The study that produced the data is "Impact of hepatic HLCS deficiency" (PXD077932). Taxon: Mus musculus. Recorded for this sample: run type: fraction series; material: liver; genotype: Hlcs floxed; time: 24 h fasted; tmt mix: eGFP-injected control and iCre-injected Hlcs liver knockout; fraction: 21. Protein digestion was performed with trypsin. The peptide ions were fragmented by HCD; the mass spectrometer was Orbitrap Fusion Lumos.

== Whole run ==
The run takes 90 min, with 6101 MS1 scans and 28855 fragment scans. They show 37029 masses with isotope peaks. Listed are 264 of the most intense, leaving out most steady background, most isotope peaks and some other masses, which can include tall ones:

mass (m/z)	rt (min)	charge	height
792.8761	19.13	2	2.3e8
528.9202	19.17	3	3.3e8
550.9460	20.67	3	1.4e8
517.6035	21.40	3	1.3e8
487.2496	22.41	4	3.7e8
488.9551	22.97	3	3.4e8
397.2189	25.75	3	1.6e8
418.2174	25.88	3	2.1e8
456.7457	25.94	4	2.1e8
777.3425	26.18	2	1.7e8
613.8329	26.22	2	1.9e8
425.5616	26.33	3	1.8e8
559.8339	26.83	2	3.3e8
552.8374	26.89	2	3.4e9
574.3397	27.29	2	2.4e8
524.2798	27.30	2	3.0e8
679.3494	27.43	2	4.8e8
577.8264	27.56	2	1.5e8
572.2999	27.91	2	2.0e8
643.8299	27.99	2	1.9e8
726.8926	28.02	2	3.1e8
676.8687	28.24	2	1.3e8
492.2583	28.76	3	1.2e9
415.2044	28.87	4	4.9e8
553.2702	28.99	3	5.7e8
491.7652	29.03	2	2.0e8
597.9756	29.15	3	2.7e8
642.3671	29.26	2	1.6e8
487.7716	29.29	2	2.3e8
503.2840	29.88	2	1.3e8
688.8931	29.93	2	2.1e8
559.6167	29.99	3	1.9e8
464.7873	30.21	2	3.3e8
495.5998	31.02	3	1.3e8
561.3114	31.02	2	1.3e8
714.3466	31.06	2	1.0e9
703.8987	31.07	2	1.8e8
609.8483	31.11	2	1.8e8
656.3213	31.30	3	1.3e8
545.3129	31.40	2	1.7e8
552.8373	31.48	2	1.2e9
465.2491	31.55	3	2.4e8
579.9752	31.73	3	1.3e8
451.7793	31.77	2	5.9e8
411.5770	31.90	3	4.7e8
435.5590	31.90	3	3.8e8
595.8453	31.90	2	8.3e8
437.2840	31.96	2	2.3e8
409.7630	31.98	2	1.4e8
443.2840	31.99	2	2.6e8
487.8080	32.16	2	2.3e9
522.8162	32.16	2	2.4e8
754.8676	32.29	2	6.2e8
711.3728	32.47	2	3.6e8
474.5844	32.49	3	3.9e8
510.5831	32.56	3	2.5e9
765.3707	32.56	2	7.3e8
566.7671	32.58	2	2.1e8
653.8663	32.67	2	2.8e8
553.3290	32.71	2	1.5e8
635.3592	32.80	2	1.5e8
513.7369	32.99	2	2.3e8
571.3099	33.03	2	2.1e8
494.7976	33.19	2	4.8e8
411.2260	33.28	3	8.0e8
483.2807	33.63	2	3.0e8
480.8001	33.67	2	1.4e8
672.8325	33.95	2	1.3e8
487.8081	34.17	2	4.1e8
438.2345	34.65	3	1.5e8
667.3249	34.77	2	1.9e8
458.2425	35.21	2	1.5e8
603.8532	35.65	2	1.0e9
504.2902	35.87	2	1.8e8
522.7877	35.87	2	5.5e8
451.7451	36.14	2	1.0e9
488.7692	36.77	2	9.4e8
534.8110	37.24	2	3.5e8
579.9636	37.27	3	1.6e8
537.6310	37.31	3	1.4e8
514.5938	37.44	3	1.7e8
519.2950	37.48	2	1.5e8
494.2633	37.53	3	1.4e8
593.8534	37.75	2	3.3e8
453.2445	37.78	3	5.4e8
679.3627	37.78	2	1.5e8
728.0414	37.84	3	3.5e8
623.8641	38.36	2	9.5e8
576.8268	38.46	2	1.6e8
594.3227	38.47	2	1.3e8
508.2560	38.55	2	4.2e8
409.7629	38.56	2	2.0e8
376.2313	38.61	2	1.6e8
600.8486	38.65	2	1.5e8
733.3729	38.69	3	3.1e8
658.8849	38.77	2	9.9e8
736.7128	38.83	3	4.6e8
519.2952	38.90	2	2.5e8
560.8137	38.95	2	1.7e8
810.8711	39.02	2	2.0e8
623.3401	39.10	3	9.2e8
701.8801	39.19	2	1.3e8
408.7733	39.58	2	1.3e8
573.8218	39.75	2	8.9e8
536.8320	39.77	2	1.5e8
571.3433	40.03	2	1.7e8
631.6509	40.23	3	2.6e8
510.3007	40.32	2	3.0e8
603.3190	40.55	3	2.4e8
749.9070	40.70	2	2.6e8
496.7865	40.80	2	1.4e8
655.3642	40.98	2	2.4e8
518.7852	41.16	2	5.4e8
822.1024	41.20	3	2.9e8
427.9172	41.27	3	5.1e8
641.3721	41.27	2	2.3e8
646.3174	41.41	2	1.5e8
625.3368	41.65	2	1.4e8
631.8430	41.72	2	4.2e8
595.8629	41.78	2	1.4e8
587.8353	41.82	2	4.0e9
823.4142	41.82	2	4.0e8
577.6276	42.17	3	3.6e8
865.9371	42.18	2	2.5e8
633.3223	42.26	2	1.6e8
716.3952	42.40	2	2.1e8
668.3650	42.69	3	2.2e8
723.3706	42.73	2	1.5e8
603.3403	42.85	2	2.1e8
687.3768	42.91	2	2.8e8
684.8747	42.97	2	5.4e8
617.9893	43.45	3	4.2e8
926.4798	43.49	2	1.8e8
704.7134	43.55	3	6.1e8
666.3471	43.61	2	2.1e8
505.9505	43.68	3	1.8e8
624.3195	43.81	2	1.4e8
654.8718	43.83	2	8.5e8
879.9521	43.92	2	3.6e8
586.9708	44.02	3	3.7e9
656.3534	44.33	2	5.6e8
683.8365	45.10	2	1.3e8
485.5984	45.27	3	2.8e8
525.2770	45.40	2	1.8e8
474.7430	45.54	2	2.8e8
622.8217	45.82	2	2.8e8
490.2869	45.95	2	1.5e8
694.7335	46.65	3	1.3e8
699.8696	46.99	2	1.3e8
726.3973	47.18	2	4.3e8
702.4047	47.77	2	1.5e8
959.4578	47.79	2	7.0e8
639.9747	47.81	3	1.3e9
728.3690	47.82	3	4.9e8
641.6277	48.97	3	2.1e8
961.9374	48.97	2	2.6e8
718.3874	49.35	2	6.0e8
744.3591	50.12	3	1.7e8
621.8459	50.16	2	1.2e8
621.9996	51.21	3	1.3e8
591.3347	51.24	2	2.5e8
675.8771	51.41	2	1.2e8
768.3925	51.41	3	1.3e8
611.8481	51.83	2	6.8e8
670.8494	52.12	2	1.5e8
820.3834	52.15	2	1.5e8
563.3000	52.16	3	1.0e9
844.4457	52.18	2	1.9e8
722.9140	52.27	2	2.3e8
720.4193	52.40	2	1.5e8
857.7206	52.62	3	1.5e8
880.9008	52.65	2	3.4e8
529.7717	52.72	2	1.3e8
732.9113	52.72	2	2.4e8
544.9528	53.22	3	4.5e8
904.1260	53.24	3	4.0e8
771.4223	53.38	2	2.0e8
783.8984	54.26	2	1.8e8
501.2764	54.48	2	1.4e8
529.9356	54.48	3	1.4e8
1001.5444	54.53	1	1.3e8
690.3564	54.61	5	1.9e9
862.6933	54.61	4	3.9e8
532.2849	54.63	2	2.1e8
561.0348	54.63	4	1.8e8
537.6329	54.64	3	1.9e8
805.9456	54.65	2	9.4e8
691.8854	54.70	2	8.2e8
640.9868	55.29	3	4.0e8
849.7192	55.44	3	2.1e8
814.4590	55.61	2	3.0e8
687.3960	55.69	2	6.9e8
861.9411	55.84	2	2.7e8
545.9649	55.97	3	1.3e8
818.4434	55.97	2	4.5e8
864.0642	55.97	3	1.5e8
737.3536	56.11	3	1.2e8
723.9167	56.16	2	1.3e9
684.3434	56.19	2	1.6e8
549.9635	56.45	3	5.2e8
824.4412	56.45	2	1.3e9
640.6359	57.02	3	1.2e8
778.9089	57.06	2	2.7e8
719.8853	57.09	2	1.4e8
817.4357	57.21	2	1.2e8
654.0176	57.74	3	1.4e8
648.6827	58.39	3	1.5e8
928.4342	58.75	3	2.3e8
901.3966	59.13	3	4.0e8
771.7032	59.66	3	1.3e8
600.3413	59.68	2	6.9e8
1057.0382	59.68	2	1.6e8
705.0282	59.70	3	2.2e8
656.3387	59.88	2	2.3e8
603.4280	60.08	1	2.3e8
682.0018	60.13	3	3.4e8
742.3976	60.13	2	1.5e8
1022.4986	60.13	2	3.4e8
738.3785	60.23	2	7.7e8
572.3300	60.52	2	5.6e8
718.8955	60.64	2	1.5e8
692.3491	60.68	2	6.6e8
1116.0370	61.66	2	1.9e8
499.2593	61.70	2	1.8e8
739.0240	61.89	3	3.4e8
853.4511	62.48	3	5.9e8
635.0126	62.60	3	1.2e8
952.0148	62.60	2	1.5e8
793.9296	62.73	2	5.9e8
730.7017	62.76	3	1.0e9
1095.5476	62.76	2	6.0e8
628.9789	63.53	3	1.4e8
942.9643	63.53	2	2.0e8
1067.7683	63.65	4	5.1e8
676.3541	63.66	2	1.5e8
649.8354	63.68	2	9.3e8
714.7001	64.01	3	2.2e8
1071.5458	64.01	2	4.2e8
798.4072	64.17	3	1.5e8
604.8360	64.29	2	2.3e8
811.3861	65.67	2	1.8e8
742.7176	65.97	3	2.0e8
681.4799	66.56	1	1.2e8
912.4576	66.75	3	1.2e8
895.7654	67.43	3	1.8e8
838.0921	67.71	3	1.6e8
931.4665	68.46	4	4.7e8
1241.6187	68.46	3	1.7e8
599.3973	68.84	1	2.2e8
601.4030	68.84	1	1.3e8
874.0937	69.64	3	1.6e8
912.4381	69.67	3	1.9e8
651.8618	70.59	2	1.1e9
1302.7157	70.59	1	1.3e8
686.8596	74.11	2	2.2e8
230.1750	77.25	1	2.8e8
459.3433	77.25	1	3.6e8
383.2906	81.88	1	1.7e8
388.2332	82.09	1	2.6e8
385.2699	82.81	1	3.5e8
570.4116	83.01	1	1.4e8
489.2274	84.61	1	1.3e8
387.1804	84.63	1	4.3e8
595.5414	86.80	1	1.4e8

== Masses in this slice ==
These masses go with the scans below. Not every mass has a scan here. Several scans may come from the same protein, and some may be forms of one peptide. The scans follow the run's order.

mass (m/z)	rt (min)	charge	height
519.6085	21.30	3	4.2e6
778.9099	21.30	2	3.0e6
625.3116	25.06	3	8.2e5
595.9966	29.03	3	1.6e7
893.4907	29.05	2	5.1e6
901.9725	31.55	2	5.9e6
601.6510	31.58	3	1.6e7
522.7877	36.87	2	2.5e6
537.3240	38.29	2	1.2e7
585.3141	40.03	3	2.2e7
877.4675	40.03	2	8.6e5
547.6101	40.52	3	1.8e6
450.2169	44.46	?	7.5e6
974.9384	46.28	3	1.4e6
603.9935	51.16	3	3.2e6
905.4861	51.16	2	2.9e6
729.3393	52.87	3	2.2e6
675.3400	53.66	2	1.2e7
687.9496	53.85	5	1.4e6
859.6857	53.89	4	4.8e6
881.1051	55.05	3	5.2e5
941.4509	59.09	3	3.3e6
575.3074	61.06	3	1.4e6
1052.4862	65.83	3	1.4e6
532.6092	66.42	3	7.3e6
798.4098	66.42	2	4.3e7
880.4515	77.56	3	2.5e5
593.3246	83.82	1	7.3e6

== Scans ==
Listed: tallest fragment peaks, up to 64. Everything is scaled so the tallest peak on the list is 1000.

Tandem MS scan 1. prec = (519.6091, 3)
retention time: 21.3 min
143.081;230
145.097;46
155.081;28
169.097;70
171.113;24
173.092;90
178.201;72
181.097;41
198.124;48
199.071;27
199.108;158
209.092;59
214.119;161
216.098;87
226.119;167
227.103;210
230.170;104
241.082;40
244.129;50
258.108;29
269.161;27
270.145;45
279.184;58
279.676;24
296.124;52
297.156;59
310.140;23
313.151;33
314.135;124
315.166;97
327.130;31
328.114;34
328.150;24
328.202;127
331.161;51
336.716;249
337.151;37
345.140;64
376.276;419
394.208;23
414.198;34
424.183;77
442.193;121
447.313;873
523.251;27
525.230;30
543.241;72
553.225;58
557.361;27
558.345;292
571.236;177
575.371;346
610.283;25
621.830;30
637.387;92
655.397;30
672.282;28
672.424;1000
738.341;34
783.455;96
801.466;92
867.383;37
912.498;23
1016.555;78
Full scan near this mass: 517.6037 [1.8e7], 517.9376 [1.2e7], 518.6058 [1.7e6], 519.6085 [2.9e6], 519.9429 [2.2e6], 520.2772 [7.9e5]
Potential peptides:
  AAATPESQEPQAK(+229.16) 0.99
Protein: MARCKS-related protein (Marcksl1, P28667)
Matched peaks: b2 at 143.081, int(AT-CO) at 145.097, int(AT-H2O) at 155.081, int(TP-CO) at 171.113, int(AT) at 173.092, int(TP-H2O) at 181.097, int(PQ-CO) at 198.124, int(TP) at 199.108, int(PE-H2O) at 209.092, b3 at 214.119, int(SQ) at 216.098, int(PQ) at 226.119, int(PE) at 227.103, whole tag at 230.170, int(AAT) at 244.129, int(QE) at 258.108, int(ATP) at 270.145, y3-NH3(2+) at 279.676, int(PES-H2O) at 296.124, b4-H2O at 297.156, int(TPE-H2O) at 310.140, int(PES) at 314.135, b4 at 315.166, int(ESQ-H2O) at 327.130, int(TPE) at 328.150, y4-NH3(2+) at 328.202, y4(2+) at 336.716, int(ESQ) at 345.140, y1 at 376.276, b5-H2O at 394.208, int(PESQ) at 442.193, y2 at 447.313, b6-H2O at 523.251, y3-H2O at 557.361, y3-NH3 at 558.345, int(PESQE) at 571.236, y3 at 575.371, b7-H2O at 610.283, y9(2+) at 621.830, y4-NH3 at 655.397, y4 at 672.424, b8-H2O at 738.341, y5-H2O at 783.455, y5 at 801.466, b9-H2O at 867.383, y6-NH3 at 912.498, y7 at 1016.555

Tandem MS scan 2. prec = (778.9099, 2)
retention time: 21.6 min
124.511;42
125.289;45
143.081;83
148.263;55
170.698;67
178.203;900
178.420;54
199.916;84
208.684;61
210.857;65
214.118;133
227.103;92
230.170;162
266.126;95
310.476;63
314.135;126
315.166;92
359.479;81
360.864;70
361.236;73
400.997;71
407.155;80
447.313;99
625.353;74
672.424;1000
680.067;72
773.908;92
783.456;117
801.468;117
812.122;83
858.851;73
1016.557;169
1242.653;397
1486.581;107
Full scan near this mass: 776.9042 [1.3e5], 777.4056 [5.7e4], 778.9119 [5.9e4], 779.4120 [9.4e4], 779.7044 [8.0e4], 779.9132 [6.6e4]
The same neutral mass as scan 1, in a different charge state and at about the same time. The peaks in common include that scan's b2, b3, b4, y2, y4, y5 and y7.
Potential peptides:
  AAATPESQEPQAK(+229.16) 0.99
Protein: MARCKS-related protein (Marcksl1, P28667)
Matched peaks: b2 at 143.081, b3 at 214.118, int(PE) at 227.103, whole tag at 230.170, int(PES) at 314.135, b4 at 315.166, y2 at 447.313, y4 at 672.424, y5-H2O at 783.456, y5 at 801.468, y7 at 1016.557, y9 at 1242.653

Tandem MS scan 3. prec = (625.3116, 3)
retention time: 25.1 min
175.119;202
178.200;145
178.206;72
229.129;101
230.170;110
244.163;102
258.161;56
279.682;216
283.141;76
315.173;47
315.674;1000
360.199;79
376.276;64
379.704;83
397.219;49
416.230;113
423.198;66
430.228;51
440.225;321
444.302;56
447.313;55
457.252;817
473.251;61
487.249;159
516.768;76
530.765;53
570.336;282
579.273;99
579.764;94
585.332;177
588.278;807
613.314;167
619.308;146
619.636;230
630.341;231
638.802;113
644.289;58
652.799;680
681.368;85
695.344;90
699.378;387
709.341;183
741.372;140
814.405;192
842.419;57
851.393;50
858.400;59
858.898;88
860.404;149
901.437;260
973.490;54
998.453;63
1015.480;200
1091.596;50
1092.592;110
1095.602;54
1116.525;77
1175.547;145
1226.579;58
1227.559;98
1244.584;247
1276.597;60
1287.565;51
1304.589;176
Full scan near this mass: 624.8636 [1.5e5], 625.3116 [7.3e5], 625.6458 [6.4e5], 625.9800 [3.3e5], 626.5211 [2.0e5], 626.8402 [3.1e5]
Potential peptides:
  (+229.16)-REDQTNSDELPGQR 0.99
Protein: Surfeit locus protein 2 (Surf2, P09926)
Matched peaks: y1 at 175.119, y4(2+) at 229.129, whole tag at 230.170, b2(2+) at 258.161, int(PGQ) at 283.141, b3(2+) at 315.674, y3 at 360.199, b4(2+) at 379.704, b5(2+) at 430.228, y4-NH3 at 440.225, y4 at 457.252, b6(2+) at 487.249, b7(2+) at 530.765, y5 at 570.336, b8-H2O(2+) at 579.273, b8-NH3(2+) at 579.764, b8(2+) at 588.278, b3-NH3 at 613.314, p-H2O(3+) at 619.308, p-NH3(3+) at 619.636, b3 at 630.341, b9-NH3(2+) at 644.289, b9(2+) at 652.799, y6-H2O at 681.368, y6 at 699.378, b10(2+) at 709.341, b4-NH3 at 741.372, y7 at 814.405, b5-NH3 at 842.419, y8 at 901.437, b6 at 973.490, y9-NH3 at 998.453, y9 at 1015.480, y10 at 1116.525, b8 at 1175.547, y11-H2O at 1226.579, y11-NH3 at 1227.559, y11 at 1244.584, a9 at 1276.597, b9-NH3 at 1287.565, b9 at 1304.589

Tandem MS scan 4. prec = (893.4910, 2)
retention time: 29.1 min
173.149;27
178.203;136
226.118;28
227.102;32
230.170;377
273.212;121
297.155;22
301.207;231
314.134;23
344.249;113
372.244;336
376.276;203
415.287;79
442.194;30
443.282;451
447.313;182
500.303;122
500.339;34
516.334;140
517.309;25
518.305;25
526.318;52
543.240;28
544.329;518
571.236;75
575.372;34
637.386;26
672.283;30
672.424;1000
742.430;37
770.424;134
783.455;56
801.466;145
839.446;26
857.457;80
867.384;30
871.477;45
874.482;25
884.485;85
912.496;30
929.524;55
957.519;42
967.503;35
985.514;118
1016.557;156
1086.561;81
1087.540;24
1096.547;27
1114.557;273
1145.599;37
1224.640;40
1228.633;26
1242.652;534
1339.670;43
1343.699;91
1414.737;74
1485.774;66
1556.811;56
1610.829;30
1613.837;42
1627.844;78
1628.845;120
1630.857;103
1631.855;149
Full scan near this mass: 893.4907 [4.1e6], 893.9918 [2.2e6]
Against scan 1, the neutral mass is about 229.16 Da heavier. The peaks in common include scan 1's y1, y2, y3, y4, y5 and y7. Shifted by that mass: scan 1's b2 to 372.244, b3 to 443.282, b4 to 544.329.
Potential peptides:
  (+229.16)-AAATPESQEPQAK(+229.16) 0.99
Protein: MARCKS-related protein (Marcksl1, P28667)
Matched peaks: int(PQ) at 226.118, int(PE) at 227.102, whole tag at 230.170, a1 at 273.212, int(PQA) at 297.155, b1 at 301.207, int(PES) at 314.134, a2 at 344.249, b2 at 372.244, y1 at 376.276, a3 at 415.287, int(PESQ) at 442.194, b3 at 443.282, y2 at 447.313, a4 at 516.334, b4-H2O at 526.318, b4 at 544.329, int(PESQE) at 571.236, y3 at 575.372, y4 at 672.424, a6 at 742.430, b6 at 770.424, y5-H2O at 783.455, y5 at 801.466, b7-H2O at 839.446, b7 at 857.457, p-H2O(2+) at 884.485, y6-NH3 at 912.496, y6 at 929.524, a8 at 957.519, b8-H2O at 967.503, b8 at 985.514, y7 at 1016.557, a9 at 1086.561, b9-H2O at 1096.547, b9 at 1114.557, y8 at 1145.599, y9-H2O at 1224.640, y9 at 1242.652, b11 at 1339.670, y10 at 1343.699, y11 at 1414.737, y12 at 1485.774

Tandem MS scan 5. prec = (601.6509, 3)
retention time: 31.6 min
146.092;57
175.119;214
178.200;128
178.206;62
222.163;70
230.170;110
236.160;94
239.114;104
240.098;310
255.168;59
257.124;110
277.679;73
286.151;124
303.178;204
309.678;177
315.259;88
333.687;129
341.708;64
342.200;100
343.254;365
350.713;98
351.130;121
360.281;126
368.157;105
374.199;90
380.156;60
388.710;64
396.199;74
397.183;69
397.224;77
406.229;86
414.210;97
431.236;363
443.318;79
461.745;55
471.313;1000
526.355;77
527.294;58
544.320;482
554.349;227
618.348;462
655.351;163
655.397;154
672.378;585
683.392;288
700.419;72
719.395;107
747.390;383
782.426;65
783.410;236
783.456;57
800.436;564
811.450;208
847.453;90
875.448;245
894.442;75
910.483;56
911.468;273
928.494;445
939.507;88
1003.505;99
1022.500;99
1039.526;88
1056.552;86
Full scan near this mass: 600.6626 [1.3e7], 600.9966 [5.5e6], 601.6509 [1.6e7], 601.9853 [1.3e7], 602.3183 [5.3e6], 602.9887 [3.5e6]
Potential peptides:
  (+229.16)-LQM(+15.99)EQQQQLQQR 0.99
Protein: Mitochondrial import receptor subunit TOM22 homolog (Tomm22, Q9CPQ3)
Matched peaks: y1 at 175.119, whole tag at 230.170, int(QQ) at 257.124, y2-NH3 at 286.151, y2 at 303.178, a1 at 315.259, b1 at 343.254, y3-NH3 at 414.210, y3 at 431.236, a2 at 443.318, b2 at 471.313, y4-NH3 at 527.294, y4 at 544.320, b3-CH4SO at 554.349, b3 at 618.348, y5-NH3 at 655.351, y5 at 672.378, b4-CH4SO at 683.392, a4 at 719.395, b4 at 747.390, y6-NH3 at 783.410, y6 at 800.436, b5-CH4SO at 811.450, a5 at 847.453, b5 at 875.448, y7-NH3 at 911.468, y7 at 928.494, b6-CH4SO at 939.507, b6 at 1003.505, y8-NH3 at 1039.526, y8 at 1056.552

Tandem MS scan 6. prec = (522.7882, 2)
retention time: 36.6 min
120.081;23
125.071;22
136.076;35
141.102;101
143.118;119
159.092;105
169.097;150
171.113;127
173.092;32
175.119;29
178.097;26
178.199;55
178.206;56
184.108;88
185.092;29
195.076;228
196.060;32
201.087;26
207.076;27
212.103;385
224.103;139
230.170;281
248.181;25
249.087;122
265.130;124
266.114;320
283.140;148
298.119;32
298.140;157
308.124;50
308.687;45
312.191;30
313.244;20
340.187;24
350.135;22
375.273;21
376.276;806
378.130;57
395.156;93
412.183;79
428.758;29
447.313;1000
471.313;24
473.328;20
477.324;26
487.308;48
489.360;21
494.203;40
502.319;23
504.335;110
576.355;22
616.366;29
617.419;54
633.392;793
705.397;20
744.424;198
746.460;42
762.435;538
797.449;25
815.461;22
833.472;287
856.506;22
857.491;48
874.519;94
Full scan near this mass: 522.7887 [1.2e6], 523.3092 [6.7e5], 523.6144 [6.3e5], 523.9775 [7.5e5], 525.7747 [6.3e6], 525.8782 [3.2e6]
Potential peptides:
  NPAEWAK(+229.16) 0.98
Protein: Serotransferrin (Tf, Q921I1)
Matched peaks: int(PA-CO) at 141.102, Imm-W at 159.092, int(PA) at 169.097, int(AE-CO) at 173.092, a2 at 184.108, b2-NH3 at 195.076, int(AE) at 201.087, b2 at 212.103, whole tag at 230.170, b3-H2O at 265.130, b3-NH3 at 266.114, b3 at 283.140, int(PAE) at 298.140, y1 at 376.276, b4-NH3 at 395.156, b4 at 412.183, y2 at 447.313, y3-NH3 at 616.366, y3 at 633.392, y4-H2O at 744.424, y4 at 762.435, y5-H2O at 815.461, y5 at 833.472

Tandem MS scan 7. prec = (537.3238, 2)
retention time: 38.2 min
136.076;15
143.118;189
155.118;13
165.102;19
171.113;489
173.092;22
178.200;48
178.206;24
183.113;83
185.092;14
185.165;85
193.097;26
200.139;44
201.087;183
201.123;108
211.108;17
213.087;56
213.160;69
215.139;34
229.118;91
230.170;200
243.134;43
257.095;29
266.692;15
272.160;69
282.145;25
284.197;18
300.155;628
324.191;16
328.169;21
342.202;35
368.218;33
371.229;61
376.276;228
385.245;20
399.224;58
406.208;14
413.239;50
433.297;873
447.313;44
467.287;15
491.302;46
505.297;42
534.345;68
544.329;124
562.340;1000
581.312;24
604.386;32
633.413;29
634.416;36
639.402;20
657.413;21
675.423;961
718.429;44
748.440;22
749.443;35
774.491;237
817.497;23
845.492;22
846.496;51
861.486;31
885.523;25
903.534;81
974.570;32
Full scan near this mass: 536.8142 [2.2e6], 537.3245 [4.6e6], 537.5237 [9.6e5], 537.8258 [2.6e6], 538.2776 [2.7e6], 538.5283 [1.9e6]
Potential peptides:
  VAEVLEGK(+229.16) 0.99
Protein: Alanyl-tRNA editing protein Aarsd1 (Aarsd1, Q3THG9)
Matched peaks: a2 at 143.118, b2 at 171.113, int(AE-CO) at 173.092, int(VL-CO) at 185.165, int(AE) at 201.087, int(EV-CO) at 201.123, int(EV-H2O) at 211.108, int(VL) at 213.160, int(LE-CO) at 215.139, int(EV) at 229.118, whole tag at 230.170, int(LE) at 243.134, a3 at 272.160, b3-H2O at 282.145, b3 at 300.155, int(EVL-H2O) at 324.191, int(EVL) at 342.202, a4 at 371.229, y1 at 376.276, b4 at 399.224, int(AEVL) at 413.239, y2 at 433.297, y3-H2O at 544.329, y3 at 562.340, y4-H2O at 657.413, y4 at 675.423, y5 at 774.491, y6-H2O at 885.523, y6 at 903.534, y7 at 974.570

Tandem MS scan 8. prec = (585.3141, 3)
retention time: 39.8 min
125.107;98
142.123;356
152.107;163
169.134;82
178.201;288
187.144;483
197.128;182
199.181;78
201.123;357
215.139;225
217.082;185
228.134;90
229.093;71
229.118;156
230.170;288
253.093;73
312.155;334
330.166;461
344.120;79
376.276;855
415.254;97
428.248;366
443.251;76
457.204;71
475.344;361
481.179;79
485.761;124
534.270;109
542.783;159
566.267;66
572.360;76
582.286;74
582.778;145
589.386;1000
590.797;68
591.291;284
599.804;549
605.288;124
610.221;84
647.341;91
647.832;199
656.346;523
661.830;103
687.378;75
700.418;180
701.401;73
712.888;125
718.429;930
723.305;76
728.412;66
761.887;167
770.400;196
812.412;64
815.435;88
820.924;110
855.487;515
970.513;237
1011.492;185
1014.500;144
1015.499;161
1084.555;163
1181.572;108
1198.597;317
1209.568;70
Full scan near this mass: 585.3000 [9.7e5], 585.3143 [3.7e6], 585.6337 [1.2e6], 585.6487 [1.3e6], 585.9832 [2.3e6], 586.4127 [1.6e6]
Potential peptides:
  LTDIINNDHENVK(+229.16) 0.99
Protein: Glycerol-3-phosphate dehydrogenase 1-like protein (Gpd1l, Q3ULJ0)
Matched peaks: a2 at 187.144, b2-H2O at 197.128, int(DI-CO) at 201.123, b2 at 215.139, int(TD) at 217.082, int(IN) at 228.134, int(NN) at 229.093, int(DI) at 229.118, whole tag at 230.170, int(DH) at 253.093, b3-H2O at 312.155, b3 at 330.166, int(NND) at 344.120, y1 at 376.276, a4 at 415.254, y5(2+) at 428.248, b4 at 443.251, int(INND) at 457.204, y2 at 475.344, int(NNDH) at 481.179, y6(2+) at 485.761, y7-NH3(2+) at 534.270, y7(2+) at 542.783, y3-NH3 at 572.360, y3 at 589.386, y8-H2O(2+) at 590.797, y8-NH3(2+) at 591.291, y8(2+) at 599.804, y9-H2O(2+) at 647.341, y9-NH3(2+) at 647.832, y9(2+) at 656.346, y4-H2O at 700.418, y4-NH3 at 701.401, y10(2+) at 712.888, y4 at 718.429, y11-NH3(2+) at 761.887, y11(2+) at 770.400, y12-NH3(2+) at 812.412, y12(2+) at 820.924, y5 at 855.487, y6 at 970.513, y7 at 1084.555, y8-NH3 at 1181.572, y8 at 1198.597

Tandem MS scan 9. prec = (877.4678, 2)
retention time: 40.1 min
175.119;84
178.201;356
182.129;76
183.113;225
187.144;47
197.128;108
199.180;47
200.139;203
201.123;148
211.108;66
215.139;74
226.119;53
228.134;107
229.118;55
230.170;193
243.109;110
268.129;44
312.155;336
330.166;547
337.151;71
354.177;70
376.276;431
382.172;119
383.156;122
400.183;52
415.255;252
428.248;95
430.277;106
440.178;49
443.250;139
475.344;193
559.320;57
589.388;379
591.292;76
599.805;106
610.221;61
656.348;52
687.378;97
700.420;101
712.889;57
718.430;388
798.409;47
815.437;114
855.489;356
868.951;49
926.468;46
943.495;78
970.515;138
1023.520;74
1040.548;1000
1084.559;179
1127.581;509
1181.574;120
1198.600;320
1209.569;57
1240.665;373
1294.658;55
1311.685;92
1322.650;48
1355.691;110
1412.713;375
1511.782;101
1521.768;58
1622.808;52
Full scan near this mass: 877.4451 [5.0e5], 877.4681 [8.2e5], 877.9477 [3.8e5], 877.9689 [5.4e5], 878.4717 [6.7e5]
Same neutral mass as scan 8, in a different charge state and at about the same time. Shared peaks include that scan's y4, y5, y6, y7, y8, y8(2+), y9(2+) and y10(2+).
Potential peptides:
  LTDIINNDHENVK(+229.16) 0.99
Protein: Glycerol-3-phosphate dehydrogenase 1-like protein (Gpd1l, Q3ULJ0)
Matched peaks: a2 at 187.144, b2-H2O at 197.128, int(IN-CO) at 200.139, int(DI-CO) at 201.123, b2 at 215.139, int(IN) at 228.134, int(DI) at 229.118, whole tag at 230.170, b3-H2O at 312.155, b3 at 330.166, y1 at 376.276, a4 at 415.255, b4 at 443.250, y2 at 475.344, y3 at 589.388, y8-NH3(2+) at 591.292, y8(2+) at 599.805, y9(2+) at 656.348, y4-H2O at 700.420, y10(2+) at 712.889, y4 at 718.430, y5 at 855.489, p-NH3(2+) at 868.951, y6 at 970.515, y7 at 1084.559, y8-NH3 at 1181.574, y8 at 1198.600, y9-NH3 at 1294.658, y9 at 1311.685

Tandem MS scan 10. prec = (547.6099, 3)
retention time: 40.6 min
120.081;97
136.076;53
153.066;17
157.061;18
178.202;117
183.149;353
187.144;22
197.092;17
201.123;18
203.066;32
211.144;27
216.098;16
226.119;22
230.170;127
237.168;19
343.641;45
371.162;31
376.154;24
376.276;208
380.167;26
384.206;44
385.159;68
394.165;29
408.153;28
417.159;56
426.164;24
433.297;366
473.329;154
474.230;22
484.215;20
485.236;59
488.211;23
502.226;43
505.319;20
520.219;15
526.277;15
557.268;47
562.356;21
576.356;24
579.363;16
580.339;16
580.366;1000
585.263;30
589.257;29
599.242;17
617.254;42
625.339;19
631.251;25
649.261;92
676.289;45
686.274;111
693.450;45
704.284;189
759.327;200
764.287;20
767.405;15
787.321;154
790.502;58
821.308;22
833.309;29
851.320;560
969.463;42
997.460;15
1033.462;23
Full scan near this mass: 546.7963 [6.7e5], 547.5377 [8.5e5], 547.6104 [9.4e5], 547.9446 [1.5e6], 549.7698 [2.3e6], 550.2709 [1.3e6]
Potential peptides:
  SDERESM(+15.99)PIFGK(+229.16) 0.99
Protein: Cell surface hyaluronidase (Cemip2, Q5FWI3)
Matched peaks: Imm-F at 120.081, int(PI-CO) at 183.149, b2 at 203.066, int(PI) at 211.144, whole tag at 230.170, b6-H2O(2+) at 343.641, y1 at 376.276, b7-H2O(2+) at 417.159, b7(2+) at 426.164, y2 at 433.297, b4 at 488.211, int(ERES) at 502.226, int(RESM(+15.99)) at 520.219, p-CH4SO(3+) at 526.277, y3-H2O at 562.356, y3 at 580.366, a5 at 589.257, b5-H2O at 599.242, b5 at 617.254, a6 at 676.289, b6-H2O at 686.274, y4 at 693.450, b6 at 704.284, b7-CH4SO at 787.321, y5 at 790.502, b7-H2O at 833.309, b7 at 851.320, b9-CH4SO at 997.460

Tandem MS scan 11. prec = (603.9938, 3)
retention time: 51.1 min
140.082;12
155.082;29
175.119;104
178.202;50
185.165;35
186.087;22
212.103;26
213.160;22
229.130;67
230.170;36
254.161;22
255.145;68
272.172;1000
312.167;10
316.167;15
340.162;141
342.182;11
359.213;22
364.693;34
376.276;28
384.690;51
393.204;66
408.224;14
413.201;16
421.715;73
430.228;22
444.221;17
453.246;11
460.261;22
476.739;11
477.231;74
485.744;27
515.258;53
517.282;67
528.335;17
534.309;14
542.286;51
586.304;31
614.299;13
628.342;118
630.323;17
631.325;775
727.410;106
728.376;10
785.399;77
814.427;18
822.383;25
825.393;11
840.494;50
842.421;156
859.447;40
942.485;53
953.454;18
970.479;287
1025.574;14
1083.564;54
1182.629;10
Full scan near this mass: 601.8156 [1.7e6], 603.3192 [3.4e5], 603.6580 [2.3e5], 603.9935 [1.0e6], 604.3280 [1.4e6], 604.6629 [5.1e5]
Potential peptides:
  (+229.16)-ETGNPGGQLVLAGDPR 0.99
Protein: Putative helicase MOV-10 (Mov10, P23249)
Matched peaks: int(PG) at 155.082, y1 at 175.119, int(LV-CO) at 185.165, int(GQ) at 186.087, int(NP) at 212.103, int(LV) at 213.160, whole tag at 230.170, y2-H2O at 254.161, y2-NH3 at 255.145, y2 at 272.172, int(PGGQ) at 340.162, b1 at 359.213, y4 at 444.221, int(PGGQL) at 453.246, b2 at 460.261, y5 at 515.258, b3 at 517.282, b4-NH3 at 614.299, y6 at 628.342, b4 at 631.325, y7 at 727.410, b5 at 728.376, b6 at 785.399, a7 at 814.427, b7-NH3 at 825.393, y8 at 840.494, b7 at 842.421, a8 at 942.485, b8-NH3 at 953.454, b8 at 970.479, y10 at 1025.574, b9 at 1083.564, b10 at 1182.629

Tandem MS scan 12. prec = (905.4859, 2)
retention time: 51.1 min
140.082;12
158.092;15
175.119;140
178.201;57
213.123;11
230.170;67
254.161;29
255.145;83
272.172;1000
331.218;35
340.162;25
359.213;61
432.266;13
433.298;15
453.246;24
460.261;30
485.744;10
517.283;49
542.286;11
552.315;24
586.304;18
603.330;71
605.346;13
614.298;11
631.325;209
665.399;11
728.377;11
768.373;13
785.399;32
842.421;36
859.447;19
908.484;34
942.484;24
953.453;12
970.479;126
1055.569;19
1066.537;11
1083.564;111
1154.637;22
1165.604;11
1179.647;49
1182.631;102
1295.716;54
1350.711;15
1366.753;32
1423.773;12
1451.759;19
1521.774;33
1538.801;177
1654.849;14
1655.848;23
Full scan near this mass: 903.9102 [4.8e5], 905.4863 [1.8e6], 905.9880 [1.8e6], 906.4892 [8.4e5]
Same neutral mass as scan 11, at another charge and at about the same time. Shared peaks include scan 11's b5, b6, b7, b8, b9, b10, y1 and y2.
Potential peptides:
  (+229.16)-ETGNPGGQLVLAGDPR 0.99
Protein: Putative helicase MOV-10 (Mov10, P23249)
Matched peaks: y1-NH3 at 158.092, y1 at 175.119, whole tag at 230.170, y2-H2O at 254.161, y2-NH3 at 255.145, y2 at 272.172, a1 at 331.218, int(PGGQ) at 340.162, b1 at 359.213, a2 at 432.266, int(PGGQL) at 453.246, b2 at 460.261, b3 at 517.283, int(PGGQLV) at 552.315, a4 at 603.330, b4-NH3 at 614.298, b4 at 631.325, b5 at 728.377, b6-NH3 at 768.373, b6 at 785.399, b7 at 842.421, a8 at 942.484, b8-NH3 at 953.453, b8 at 970.479, a9 at 1055.569, b9-NH3 at 1066.537, b9 at 1083.564, a10 at 1154.637, b10-NH3 at 1165.604, y12 at 1179.647, b10 at 1182.631, b11 at 1295.716, y14 at 1350.711, b12 at 1366.753, b13 at 1423.773, y15 at 1451.759, b14-NH3 at 1521.774, b14 at 1538.801

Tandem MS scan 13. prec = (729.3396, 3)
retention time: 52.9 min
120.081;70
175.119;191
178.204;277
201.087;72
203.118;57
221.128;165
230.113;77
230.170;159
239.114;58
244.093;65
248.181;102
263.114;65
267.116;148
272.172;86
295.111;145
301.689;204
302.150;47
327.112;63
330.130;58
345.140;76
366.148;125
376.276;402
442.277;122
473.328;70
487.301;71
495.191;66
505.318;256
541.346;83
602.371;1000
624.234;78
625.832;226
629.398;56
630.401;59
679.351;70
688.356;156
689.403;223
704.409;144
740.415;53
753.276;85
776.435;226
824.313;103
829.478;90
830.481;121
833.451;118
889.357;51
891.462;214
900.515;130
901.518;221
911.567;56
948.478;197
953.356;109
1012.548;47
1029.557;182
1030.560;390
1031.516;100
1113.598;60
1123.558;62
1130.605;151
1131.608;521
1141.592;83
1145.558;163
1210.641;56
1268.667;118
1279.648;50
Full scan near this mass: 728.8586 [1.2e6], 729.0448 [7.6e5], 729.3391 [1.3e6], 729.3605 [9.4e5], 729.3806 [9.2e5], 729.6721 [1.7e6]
Potential peptides:
  M(+15.99)FAEEEAELTQDSSPEK(+229.16) 0.99
Protein: Nucleotide exchange factor SIL1 (Sil1, Q9EPK6)
Matched peaks: Imm-F at 120.081, whole tag at 230.170, a2 at 267.116, b2 at 295.111, y3(2+) at 301.689, b3-CH4SO at 302.150, int(AEE) at 330.130, int(TQD) at 345.140, b3 at 366.148, y1 at 376.276, b4 at 495.191, y2 at 505.318, y3 at 602.371, b5 at 624.234, y4 at 689.403, b6 at 753.276, y5 at 776.435, b7 at 824.313, b8-CH4SO at 889.357, y6 at 891.462, b8 at 953.356

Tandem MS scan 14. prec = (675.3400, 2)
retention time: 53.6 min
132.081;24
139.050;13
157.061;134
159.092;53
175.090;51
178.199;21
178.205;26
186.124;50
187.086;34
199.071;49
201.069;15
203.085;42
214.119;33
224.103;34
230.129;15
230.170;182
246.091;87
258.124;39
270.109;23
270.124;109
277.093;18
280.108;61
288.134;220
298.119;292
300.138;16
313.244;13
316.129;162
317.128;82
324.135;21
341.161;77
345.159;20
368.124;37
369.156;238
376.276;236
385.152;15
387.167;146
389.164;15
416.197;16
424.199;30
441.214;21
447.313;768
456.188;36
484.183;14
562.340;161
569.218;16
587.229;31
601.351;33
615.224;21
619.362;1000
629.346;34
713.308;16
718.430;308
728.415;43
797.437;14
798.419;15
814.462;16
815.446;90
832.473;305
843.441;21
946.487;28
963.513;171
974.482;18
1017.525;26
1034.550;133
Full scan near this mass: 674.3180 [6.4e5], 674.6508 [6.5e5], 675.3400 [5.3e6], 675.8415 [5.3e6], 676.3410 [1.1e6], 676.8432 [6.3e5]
Potential peptides:
  EWAMNVGDAK(+229.16) 0.99
Protein: Catechol O-methyltransferase (Comt, O88587)
Matched peaks: Imm-W at 159.092, int(AM-CO) at 175.090, int(NV-CO) at 186.124, int(AM) at 203.085, int(NV) at 214.119, int(WA-CO) at 230.129, whole tag at 230.170, int(MN) at 246.091, int(WA) at 258.124, a2 at 288.134, b2-H2O at 298.119, b2 at 316.129, int(AMN) at 317.128, int(MNV) at 345.159, b3-H2O at 369.156, y1 at 376.276, b3 at 387.167, int(WAM) at 389.164, int(AMNV) at 416.197, y2 at 447.313, y3 at 562.340, y4-H2O at 601.351, b5-NH3 at 615.224, y4 at 619.362, b6-H2O at 713.308, y5 at 718.430, y6-H2O at 814.462, y6-NH3 at 815.446, y6 at 832.473, y7-NH3 at 946.487, y7 at 963.513, y8-NH3 at 1017.525, y8 at 1034.550

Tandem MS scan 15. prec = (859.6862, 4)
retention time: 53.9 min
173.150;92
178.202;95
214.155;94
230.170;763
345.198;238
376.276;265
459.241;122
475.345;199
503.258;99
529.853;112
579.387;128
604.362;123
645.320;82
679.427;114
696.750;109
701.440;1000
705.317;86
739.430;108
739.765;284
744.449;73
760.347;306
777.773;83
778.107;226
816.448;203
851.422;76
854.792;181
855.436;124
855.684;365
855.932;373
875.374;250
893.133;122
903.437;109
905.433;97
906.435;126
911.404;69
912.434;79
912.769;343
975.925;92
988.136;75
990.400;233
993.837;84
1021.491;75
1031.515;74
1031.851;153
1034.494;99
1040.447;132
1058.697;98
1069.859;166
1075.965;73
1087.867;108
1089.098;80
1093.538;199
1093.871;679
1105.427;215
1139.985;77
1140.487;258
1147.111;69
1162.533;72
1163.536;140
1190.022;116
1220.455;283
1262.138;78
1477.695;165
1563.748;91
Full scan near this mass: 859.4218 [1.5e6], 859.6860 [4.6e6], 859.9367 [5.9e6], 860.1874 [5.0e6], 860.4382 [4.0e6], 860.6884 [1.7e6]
Potential peptides:
  (+229.16)-DNWDDDDDENK(+229.16)EEAEVK(+229.16)PEVK(+229.16) 0.99
Protein: Eukaryotic translation initiation factor 3 subunit J-A (Eif3j1, Q3UGC7) (or a close relative)
Matched peaks: whole tag at 230.170, b1 at 345.198, y1 at 376.276, b2 at 459.241, y2 at 475.345, y5(2+) at 529.853, y6(2+) at 579.387, b3 at 645.320, y8(2+) at 679.427, y4 at 701.440, y13(3+) at 739.430, b4 at 760.347, y14(3+) at 777.773, y14(3+) M+1 at 778.107, p-NH3(4+) at 855.436, p-NH3(4+) M+1 at 855.684, p-NH3(4+) M+2 at 855.932, b5 at 875.374, b17(3+) at 912.434, b6 at 990.400, y5 at 1058.697, b7 at 1105.427, b15(2+) at 1139.985, b8 at 1220.455

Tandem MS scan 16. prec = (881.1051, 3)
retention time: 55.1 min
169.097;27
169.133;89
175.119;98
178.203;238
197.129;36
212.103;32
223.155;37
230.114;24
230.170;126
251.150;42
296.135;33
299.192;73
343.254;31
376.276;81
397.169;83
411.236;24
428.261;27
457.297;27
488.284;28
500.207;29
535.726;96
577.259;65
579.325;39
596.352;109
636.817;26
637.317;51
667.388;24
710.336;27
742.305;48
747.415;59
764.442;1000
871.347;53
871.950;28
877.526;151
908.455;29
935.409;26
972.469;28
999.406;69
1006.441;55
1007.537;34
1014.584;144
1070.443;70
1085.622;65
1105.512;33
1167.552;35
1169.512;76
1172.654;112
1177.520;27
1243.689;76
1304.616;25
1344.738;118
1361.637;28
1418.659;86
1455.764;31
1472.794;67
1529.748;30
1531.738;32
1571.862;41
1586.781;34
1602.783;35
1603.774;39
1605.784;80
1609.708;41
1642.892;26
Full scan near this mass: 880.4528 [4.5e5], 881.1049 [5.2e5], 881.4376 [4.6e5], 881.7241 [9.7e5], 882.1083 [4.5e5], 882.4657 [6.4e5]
Potential peptides:
  (+229.16)-S(+79.97)PTM(+15.99)EQAVQTASAHLPAPAPVGR 0.98
Protein: Protein LSM14 homolog A (Lsm14a, Q8K2F8)
Matched peaks: int(PA) at 169.097, int(PV-CO) at 169.133, y1 at 175.119, int(PV) at 197.129, int(QT-H2O) at 212.103, int(HL-CO) at 223.155, int(QT) at 230.114, whole tag at 230.170, int(HL) at 251.150, int(SAH) at 296.135, b1 at 397.169, y4-NH3 at 411.236, y4 at 428.261, b3-H2O at 577.259, y6-NH3 at 579.325, y6 at 596.352, y7 at 667.388, b4 at 742.305, y8-NH3 at 747.415, y8 at 764.442, b5 at 871.347, y9 at 877.526, b6-CH4SO at 935.409, b7-H3PO4 at 972.469, b6 at 999.406, b7-CH4SO at 1006.441, y10 at 1014.584, b7 at 1070.443, y11 at 1085.622, b8-CH4SO at 1105.512, b8 at 1169.512, y12 at 1172.654, y13 at 1243.689, y14 at 1344.738, y15-NH3 at 1455.764, y15 at 1472.794, b13-H3PO4 at 1529.748, y16 at 1571.862, b13-H2O at 1609.708, y17 at 1642.892

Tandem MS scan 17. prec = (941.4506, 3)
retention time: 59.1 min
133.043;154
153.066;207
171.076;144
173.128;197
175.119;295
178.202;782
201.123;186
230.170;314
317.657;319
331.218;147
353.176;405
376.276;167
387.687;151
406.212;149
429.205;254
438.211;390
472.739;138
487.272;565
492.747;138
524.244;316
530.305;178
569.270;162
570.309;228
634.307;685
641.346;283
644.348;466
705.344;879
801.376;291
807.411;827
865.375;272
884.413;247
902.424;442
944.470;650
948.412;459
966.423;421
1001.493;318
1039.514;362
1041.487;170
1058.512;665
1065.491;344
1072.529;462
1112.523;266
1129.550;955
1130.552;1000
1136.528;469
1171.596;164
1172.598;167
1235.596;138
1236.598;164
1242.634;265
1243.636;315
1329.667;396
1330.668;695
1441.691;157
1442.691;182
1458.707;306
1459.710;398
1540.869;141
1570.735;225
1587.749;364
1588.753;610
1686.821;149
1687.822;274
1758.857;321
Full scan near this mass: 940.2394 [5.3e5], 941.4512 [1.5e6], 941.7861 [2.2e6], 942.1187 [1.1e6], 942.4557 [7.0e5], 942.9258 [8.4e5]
Potential peptides:
  (+229.16)-EGAM(+15.99)AC(+57.02)TVAVEESIANHYNNQIR 0.99
Protein: NADPH-dependent 3-demethoxyubiquinone 3-hydroxylase, mitochondrial (Coq7, P97478)
Matched peaks: Imm-C(cam) at 133.043, int(TV-CO) at 173.128, y1 at 175.119, int(TV) at 201.123, whole tag at 230.170, a1 at 331.218, y7(2+) at 472.739, b3 at 487.272, y4 at 530.305, b4-CH4SO at 570.309, b4 at 634.307, b5-CH4SO at 641.346, y5 at 644.348, b5 at 705.344, b6-CH4SO at 801.376, y6 at 807.411, b6 at 865.375, b7-CH4SO at 902.424, y7 at 944.470, b7-H2O at 948.412, b7 at 966.423, b8-CH4SO at 1001.493, y8-NH3 at 1041.487, y8 at 1058.512, b8 at 1065.491, b9-CH4SO at 1072.529, y9-NH3 at 1112.523, y9 at 1129.550, y9 M+1 at 1130.552, b9 at 1136.528, b10-CH4SO at 1171.596, b10-CH4SO M+1 at 1172.598, b10 at 1235.596, b10 M+1 at 1236.598, y10 at 1242.634, y10 M+1 at 1243.636, y11 at 1329.667, y12-NH3 at 1441.691, y12-NH3 M+1 at 1442.691, y12 at 1458.707, y12 M+1 at 1459.710, y13-NH3 at 1570.735, y13 at 1587.749, y13 M+1 at 1588.753, y14 at 1686.821, y14 M+1 at 1687.822

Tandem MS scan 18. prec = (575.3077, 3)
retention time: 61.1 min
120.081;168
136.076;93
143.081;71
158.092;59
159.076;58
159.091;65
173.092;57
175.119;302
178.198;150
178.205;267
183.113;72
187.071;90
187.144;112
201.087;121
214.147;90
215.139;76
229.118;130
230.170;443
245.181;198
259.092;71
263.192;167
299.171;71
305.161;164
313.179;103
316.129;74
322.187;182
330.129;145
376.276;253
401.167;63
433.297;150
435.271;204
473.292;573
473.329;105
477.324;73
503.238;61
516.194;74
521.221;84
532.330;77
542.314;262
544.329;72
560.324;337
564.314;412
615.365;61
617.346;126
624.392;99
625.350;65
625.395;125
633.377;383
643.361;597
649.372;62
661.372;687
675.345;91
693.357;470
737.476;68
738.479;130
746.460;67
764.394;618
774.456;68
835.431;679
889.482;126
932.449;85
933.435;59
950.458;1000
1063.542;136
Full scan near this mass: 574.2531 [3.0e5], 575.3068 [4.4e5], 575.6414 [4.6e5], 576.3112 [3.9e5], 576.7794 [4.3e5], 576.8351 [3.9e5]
Potential peptides:
  K(+229.16)DSTLDAAEEIFR 0.98
Protein: Kynurenine--oxoglutarate transaminase 3 (Kyat3, Q71RI9)
Matched peaks: Imm-F at 120.081, int(AA) at 143.081, y1-NH3 at 158.092, int(DA-CO) at 159.076, int(AE-CO) at 173.092, y1 at 175.119, int(DA) at 187.071, int(TL-CO) at 187.144, int(AE) at 201.087, int(TL) at 215.139, int(LD) at 229.118, whole tag at 230.170, int(EE) at 259.092, y2-NH3 at 305.161, y2 at 322.187, int(AEE) at 330.129, int(AAEE) at 401.167, y3 at 435.271, b2 at 473.292, a3 at 532.330, b3-H2O at 542.314, b3 at 560.324, y4 at 564.314, a4 at 633.377, b4-H2O at 643.361, b4 at 661.372, y5-H2O at 675.345, y5 at 693.357, a5 at 746.460, y6 at 764.394, b5 at 774.456, y7 at 835.431, b6 at 889.482, y8-H2O at 932.449, y8-NH3 at 933.435, y8 at 950.458, y9 at 1063.542

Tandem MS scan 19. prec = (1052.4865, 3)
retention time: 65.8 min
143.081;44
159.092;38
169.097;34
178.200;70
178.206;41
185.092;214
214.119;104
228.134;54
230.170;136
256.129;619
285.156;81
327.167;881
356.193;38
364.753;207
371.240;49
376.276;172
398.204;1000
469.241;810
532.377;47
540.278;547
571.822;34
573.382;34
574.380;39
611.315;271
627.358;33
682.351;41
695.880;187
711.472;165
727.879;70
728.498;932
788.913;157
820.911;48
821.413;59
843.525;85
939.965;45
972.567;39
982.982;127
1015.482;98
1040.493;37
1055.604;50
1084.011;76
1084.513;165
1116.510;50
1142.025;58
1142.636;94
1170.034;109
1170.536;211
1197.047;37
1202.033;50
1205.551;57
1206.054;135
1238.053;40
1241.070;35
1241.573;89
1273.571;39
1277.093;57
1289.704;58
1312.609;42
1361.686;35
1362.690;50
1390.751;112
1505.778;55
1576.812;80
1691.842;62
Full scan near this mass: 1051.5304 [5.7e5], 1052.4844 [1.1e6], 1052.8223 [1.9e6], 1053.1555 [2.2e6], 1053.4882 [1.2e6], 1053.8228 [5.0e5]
Potential peptides:
  (+42.01)-AAAAAAAAAAGDSDSWDADTFSM(+15.99)EDPVRK(+229.16) 0.99
Protein: Eukaryotic translation initiation factor 3 subunit J-A (Eif3j1, Q3UGC7) (or a close relative)
Matched peaks: int(AA) at 143.081, Imm-W at 159.092, b2 at 185.092, int(AAA) at 214.119, a3 at 228.134, whole tag at 230.170, b3 at 256.129, int(AAAA) at 285.156, b4 at 327.167, y4(2+) at 364.753, y1 at 376.276, b5 at 398.204, b6 at 469.241, y2 at 532.377, b7 at 540.278, b8 at 611.315, b9 at 682.351, y10-CH4SO(2+) at 695.880, y4-NH3 at 711.472, y10(2+) at 727.879, y4 at 728.498, y12-CH4SO(2+) at 788.913, y12(2+) at 820.911, y12(2+) M+1 at 821.413, y5 at 843.525, y6 at 972.567, y7-CH4SO at 1055.604, y8-CH4SO at 1142.636, y19-CH4SO(2+) at 1170.034, y19-CH4SO(2+) M+1 at 1170.536, y19(2+) at 1202.033, y9-CH4SO at 1289.704, y10-CH4SO at 1390.751, y11-CH4SO at 1505.778, y12-CH4SO at 1576.812, y13-CH4SO at 1691.842

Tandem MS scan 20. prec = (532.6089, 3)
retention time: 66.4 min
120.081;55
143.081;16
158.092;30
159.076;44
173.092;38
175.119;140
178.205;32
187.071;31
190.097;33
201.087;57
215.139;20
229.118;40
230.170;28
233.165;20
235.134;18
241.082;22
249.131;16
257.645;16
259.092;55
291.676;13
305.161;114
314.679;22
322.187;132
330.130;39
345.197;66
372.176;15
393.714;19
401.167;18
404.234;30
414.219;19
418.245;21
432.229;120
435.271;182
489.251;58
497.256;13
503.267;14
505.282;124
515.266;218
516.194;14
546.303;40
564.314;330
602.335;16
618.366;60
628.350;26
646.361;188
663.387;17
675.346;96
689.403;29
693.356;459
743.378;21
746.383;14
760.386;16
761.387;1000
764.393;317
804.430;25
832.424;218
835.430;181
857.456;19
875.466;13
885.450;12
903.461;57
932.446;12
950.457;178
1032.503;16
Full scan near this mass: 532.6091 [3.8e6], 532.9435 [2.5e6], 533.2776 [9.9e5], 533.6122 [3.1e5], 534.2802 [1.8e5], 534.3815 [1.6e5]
Relative to scan 18, the neutral mass is about 128.10 Da lighter. Recurring here: that scan's y1, y2, y3, y4, y5, y6, y7 and y8. Shifted by that mass: that scan's b2 to 345.197 (b1 here), b3 to 432.229 (b2 here), b5 to 646.361 (b4 here), b6 to 761.387 (b5 here).
Potential peptides:
  (+229.16)-DSTLDAAEEIFR 0.99
Protein: Kynurenine--oxoglutarate transaminase 3 (Kyat3, Q71RI9)
Matched peaks: Imm-F at 120.081, int(AA) at 143.081, y1-NH3 at 158.092, int(DA-CO) at 159.076, int(AE-CO) at 173.092, y1 at 175.119, int(DA) at 187.071, int(AE) at 201.087, int(TL) at 215.139, int(LD) at 229.118, whole tag at 230.170, int(EE-H2O) at 241.082, int(EE) at 259.092, y2-NH3 at 305.161, y2 at 322.187, int(AEE) at 330.130, b1 at 345.197, int(EEI) at 372.176, int(AAEE) at 401.167, a2 at 404.234, b2-H2O at 414.219, y3-NH3 at 418.245, b2 at 432.229, y3 at 435.271, a3 at 505.282, b3-H2O at 515.266, y4-H2O at 546.303, y4 at 564.314, a4 at 618.366, b4-H2O at 628.350, b4 at 646.361, y5-H2O at 675.346, y5 at 693.356, b5-H2O at 743.378, y6-H2O at 746.383, b5 at 761.387, y6 at 764.393, a6 at 804.430, b6 at 832.424, y7 at 835.430, a7 at 875.466, b7-H2O at 885.450, b7 at 903.461, y8-H2O at 932.446, y8 at 950.457, b8 at 1032.503

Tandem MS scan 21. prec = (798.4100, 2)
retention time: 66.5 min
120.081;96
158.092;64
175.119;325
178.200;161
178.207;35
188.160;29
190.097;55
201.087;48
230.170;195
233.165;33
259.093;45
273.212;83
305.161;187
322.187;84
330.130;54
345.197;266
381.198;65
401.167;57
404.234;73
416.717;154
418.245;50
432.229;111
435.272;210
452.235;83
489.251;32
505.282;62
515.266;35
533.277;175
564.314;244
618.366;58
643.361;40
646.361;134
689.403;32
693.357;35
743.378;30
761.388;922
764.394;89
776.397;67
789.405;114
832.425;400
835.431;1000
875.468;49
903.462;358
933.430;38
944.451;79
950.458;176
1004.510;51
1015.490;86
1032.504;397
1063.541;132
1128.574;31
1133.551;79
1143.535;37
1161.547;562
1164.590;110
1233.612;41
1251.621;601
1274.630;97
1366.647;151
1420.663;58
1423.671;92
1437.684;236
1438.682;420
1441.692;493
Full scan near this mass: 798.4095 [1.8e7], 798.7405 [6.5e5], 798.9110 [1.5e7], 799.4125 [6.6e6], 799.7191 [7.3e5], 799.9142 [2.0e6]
The same neutral mass as scan 20, in a different charge state and at about the same time. Shared peaks include that scan's y1, y2, y3, y4, y5, y6, y7 and y8.
Potential peptides:
  (+229.16)-DSTLDAAEEIFR 0.99
Protein: Kynurenine--oxoglutarate transaminase 3 (Kyat3, Q71RI9)
Matched peaks: Imm-F at 120.081, y1-NH3 at 158.092, y1 at 175.119, int(AE) at 201.087, whole tag at 230.170, int(EE) at 259.093, y2-NH3 at 305.161, y2 at 322.187, int(AEE) at 330.130, b1 at 345.197, int(AAEE) at 401.167, a2 at 404.234, y3-NH3 at 418.245, b2 at 432.229, y3 at 435.272, a3 at 505.282, b3-H2O at 515.266, b3 at 533.277, y4 at 564.314, a4 at 618.366, b4 at 646.361, y5 at 693.357, b5-H2O at 743.378, b5 at 761.388, y6 at 764.394, p-H2O(2+) at 789.405, b6 at 832.425, y7 at 835.431, a7 at 875.468, b7 at 903.462, y8-NH3 at 933.430, y8 at 950.458, a8 at 1004.510, b8 at 1032.504, y9 at 1063.541, a9 at 1133.551, b9-H2O at 1143.535, b9 at 1161.547, y10 at 1164.590, y11-H2O at 1233.612, y11 at 1251.621, b10 at 1274.630

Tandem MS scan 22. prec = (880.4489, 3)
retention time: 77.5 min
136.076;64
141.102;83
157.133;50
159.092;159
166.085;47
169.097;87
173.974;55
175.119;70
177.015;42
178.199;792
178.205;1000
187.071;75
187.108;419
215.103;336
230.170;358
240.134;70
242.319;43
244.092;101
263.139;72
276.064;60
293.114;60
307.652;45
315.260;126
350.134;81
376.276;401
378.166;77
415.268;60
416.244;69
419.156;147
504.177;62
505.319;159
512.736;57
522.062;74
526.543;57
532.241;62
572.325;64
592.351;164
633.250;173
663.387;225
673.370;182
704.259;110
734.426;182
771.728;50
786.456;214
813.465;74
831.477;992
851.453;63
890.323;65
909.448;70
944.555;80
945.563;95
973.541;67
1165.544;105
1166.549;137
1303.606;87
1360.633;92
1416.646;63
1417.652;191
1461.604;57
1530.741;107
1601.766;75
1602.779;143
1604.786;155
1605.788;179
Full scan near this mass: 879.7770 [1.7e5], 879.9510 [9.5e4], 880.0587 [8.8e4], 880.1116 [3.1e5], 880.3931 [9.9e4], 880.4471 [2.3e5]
Potential peptides: no peptide assigned

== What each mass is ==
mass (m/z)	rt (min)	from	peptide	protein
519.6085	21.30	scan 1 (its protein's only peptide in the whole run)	AAATPESQEPQAK(+229.16)	Marcksl1 (rests on one peptide)
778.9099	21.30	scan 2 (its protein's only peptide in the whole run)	AAATPESQEPQAK(+229.16)	Marcksl1 (rests on one peptide)
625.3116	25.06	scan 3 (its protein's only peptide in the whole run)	(+229.16)-REDQTNSDELPGQR	Surf2 (rests on one peptide)
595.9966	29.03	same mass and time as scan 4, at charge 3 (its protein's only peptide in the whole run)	(+229.16)-AAATPESQEPQAK(+229.16)	Marcksl1 (rests on one peptide)
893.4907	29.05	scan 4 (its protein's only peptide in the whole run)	(+229.16)-AAATPESQEPQAK(+229.16)	Marcksl1 (rests on one peptide)
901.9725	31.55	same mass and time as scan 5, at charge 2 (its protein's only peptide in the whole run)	(+229.16)-LQM(+15.99)EQQQQLQQR	Tomm22 (rests on one peptide)
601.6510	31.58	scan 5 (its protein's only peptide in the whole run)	(+229.16)-LQM(+15.99)EQQQQLQQR	Tomm22 (rests on one peptide)
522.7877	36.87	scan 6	NPAEWAK(+229.16)	Tf
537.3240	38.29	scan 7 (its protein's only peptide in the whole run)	VAEVLEGK(+229.16)	Aarsd1 (rests on one peptide)
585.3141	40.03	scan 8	LTDIINNDHENVK(+229.16)	Gpd1l
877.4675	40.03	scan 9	LTDIINNDHENVK(+229.16)	Gpd1l
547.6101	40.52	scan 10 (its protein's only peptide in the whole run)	SDERESM(+15.99)PIFGK(+229.16)	Cemip2 (rests on one peptide)
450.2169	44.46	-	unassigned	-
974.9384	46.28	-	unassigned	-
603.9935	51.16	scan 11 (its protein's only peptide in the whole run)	(+229.16)-ETGNPGGQLVLAGDPR	Mov10 (rests on one peptide)
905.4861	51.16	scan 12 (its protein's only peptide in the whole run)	(+229.16)-ETGNPGGQLVLAGDPR	Mov10 (rests on one peptide)
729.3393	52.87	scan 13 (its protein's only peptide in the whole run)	M(+15.99)FAEEEAELTQDSSPEK(+229.16)	Sil1 (rests on one peptide)
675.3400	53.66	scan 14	EWAMNVGDAK(+229.16)	Comt
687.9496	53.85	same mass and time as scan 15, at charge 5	(+229.16)-DNWDDDDDENK(+229.16)EEAEVK(+229.16)PEVK(+229.16)	Eif3j1 (or a close relative)
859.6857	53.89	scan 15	(+229.16)-DNWDDDDDENK(+229.16)EEAEVK(+229.16)PEVK(+229.16)	Eif3j1 (or a close relative)
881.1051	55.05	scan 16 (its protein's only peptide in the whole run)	(+229.16)-S(+79.97)PTM(+15.99)EQAVQTASAHLPAPAPVGR	Lsm14a (rests on one peptide)
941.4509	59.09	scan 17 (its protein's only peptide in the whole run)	(+229.16)-EGAM(+15.99)AC(+57.02)TVAVEESIANHYNNQIR	Coq7 (rests on one peptide)
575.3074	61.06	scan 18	K(+229.16)DSTLDAAEEIFR	Kyat3
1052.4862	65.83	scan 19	(+42.01)-AAAAAAAAAAGDSDSWDADTFSM(+15.99)EDPVRK(+229.16)	Eif3j1 (or a close relative)
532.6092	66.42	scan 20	(+229.16)-DSTLDAAEEIFR	Kyat3
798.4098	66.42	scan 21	(+229.16)-DSTLDAAEEIFR	Kyat3
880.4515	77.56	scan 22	unassigned	-
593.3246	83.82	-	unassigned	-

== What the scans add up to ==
- Scans 15 and 19: 2 peptides of Eukaryotic translation initiation factor 3 subunit J-A (Eif3j1, Q3UGC7). These scans cover residues 2-30 and 53-73 of its 261 residues. Each could also come from a close relative.
- Scans 18, 20 and 21: 2 peptides of Kynurenine--oxoglutarate transaminase 3 (Kyat3, Q71RI9). These scans cover residues 436-448 of its 455 residues.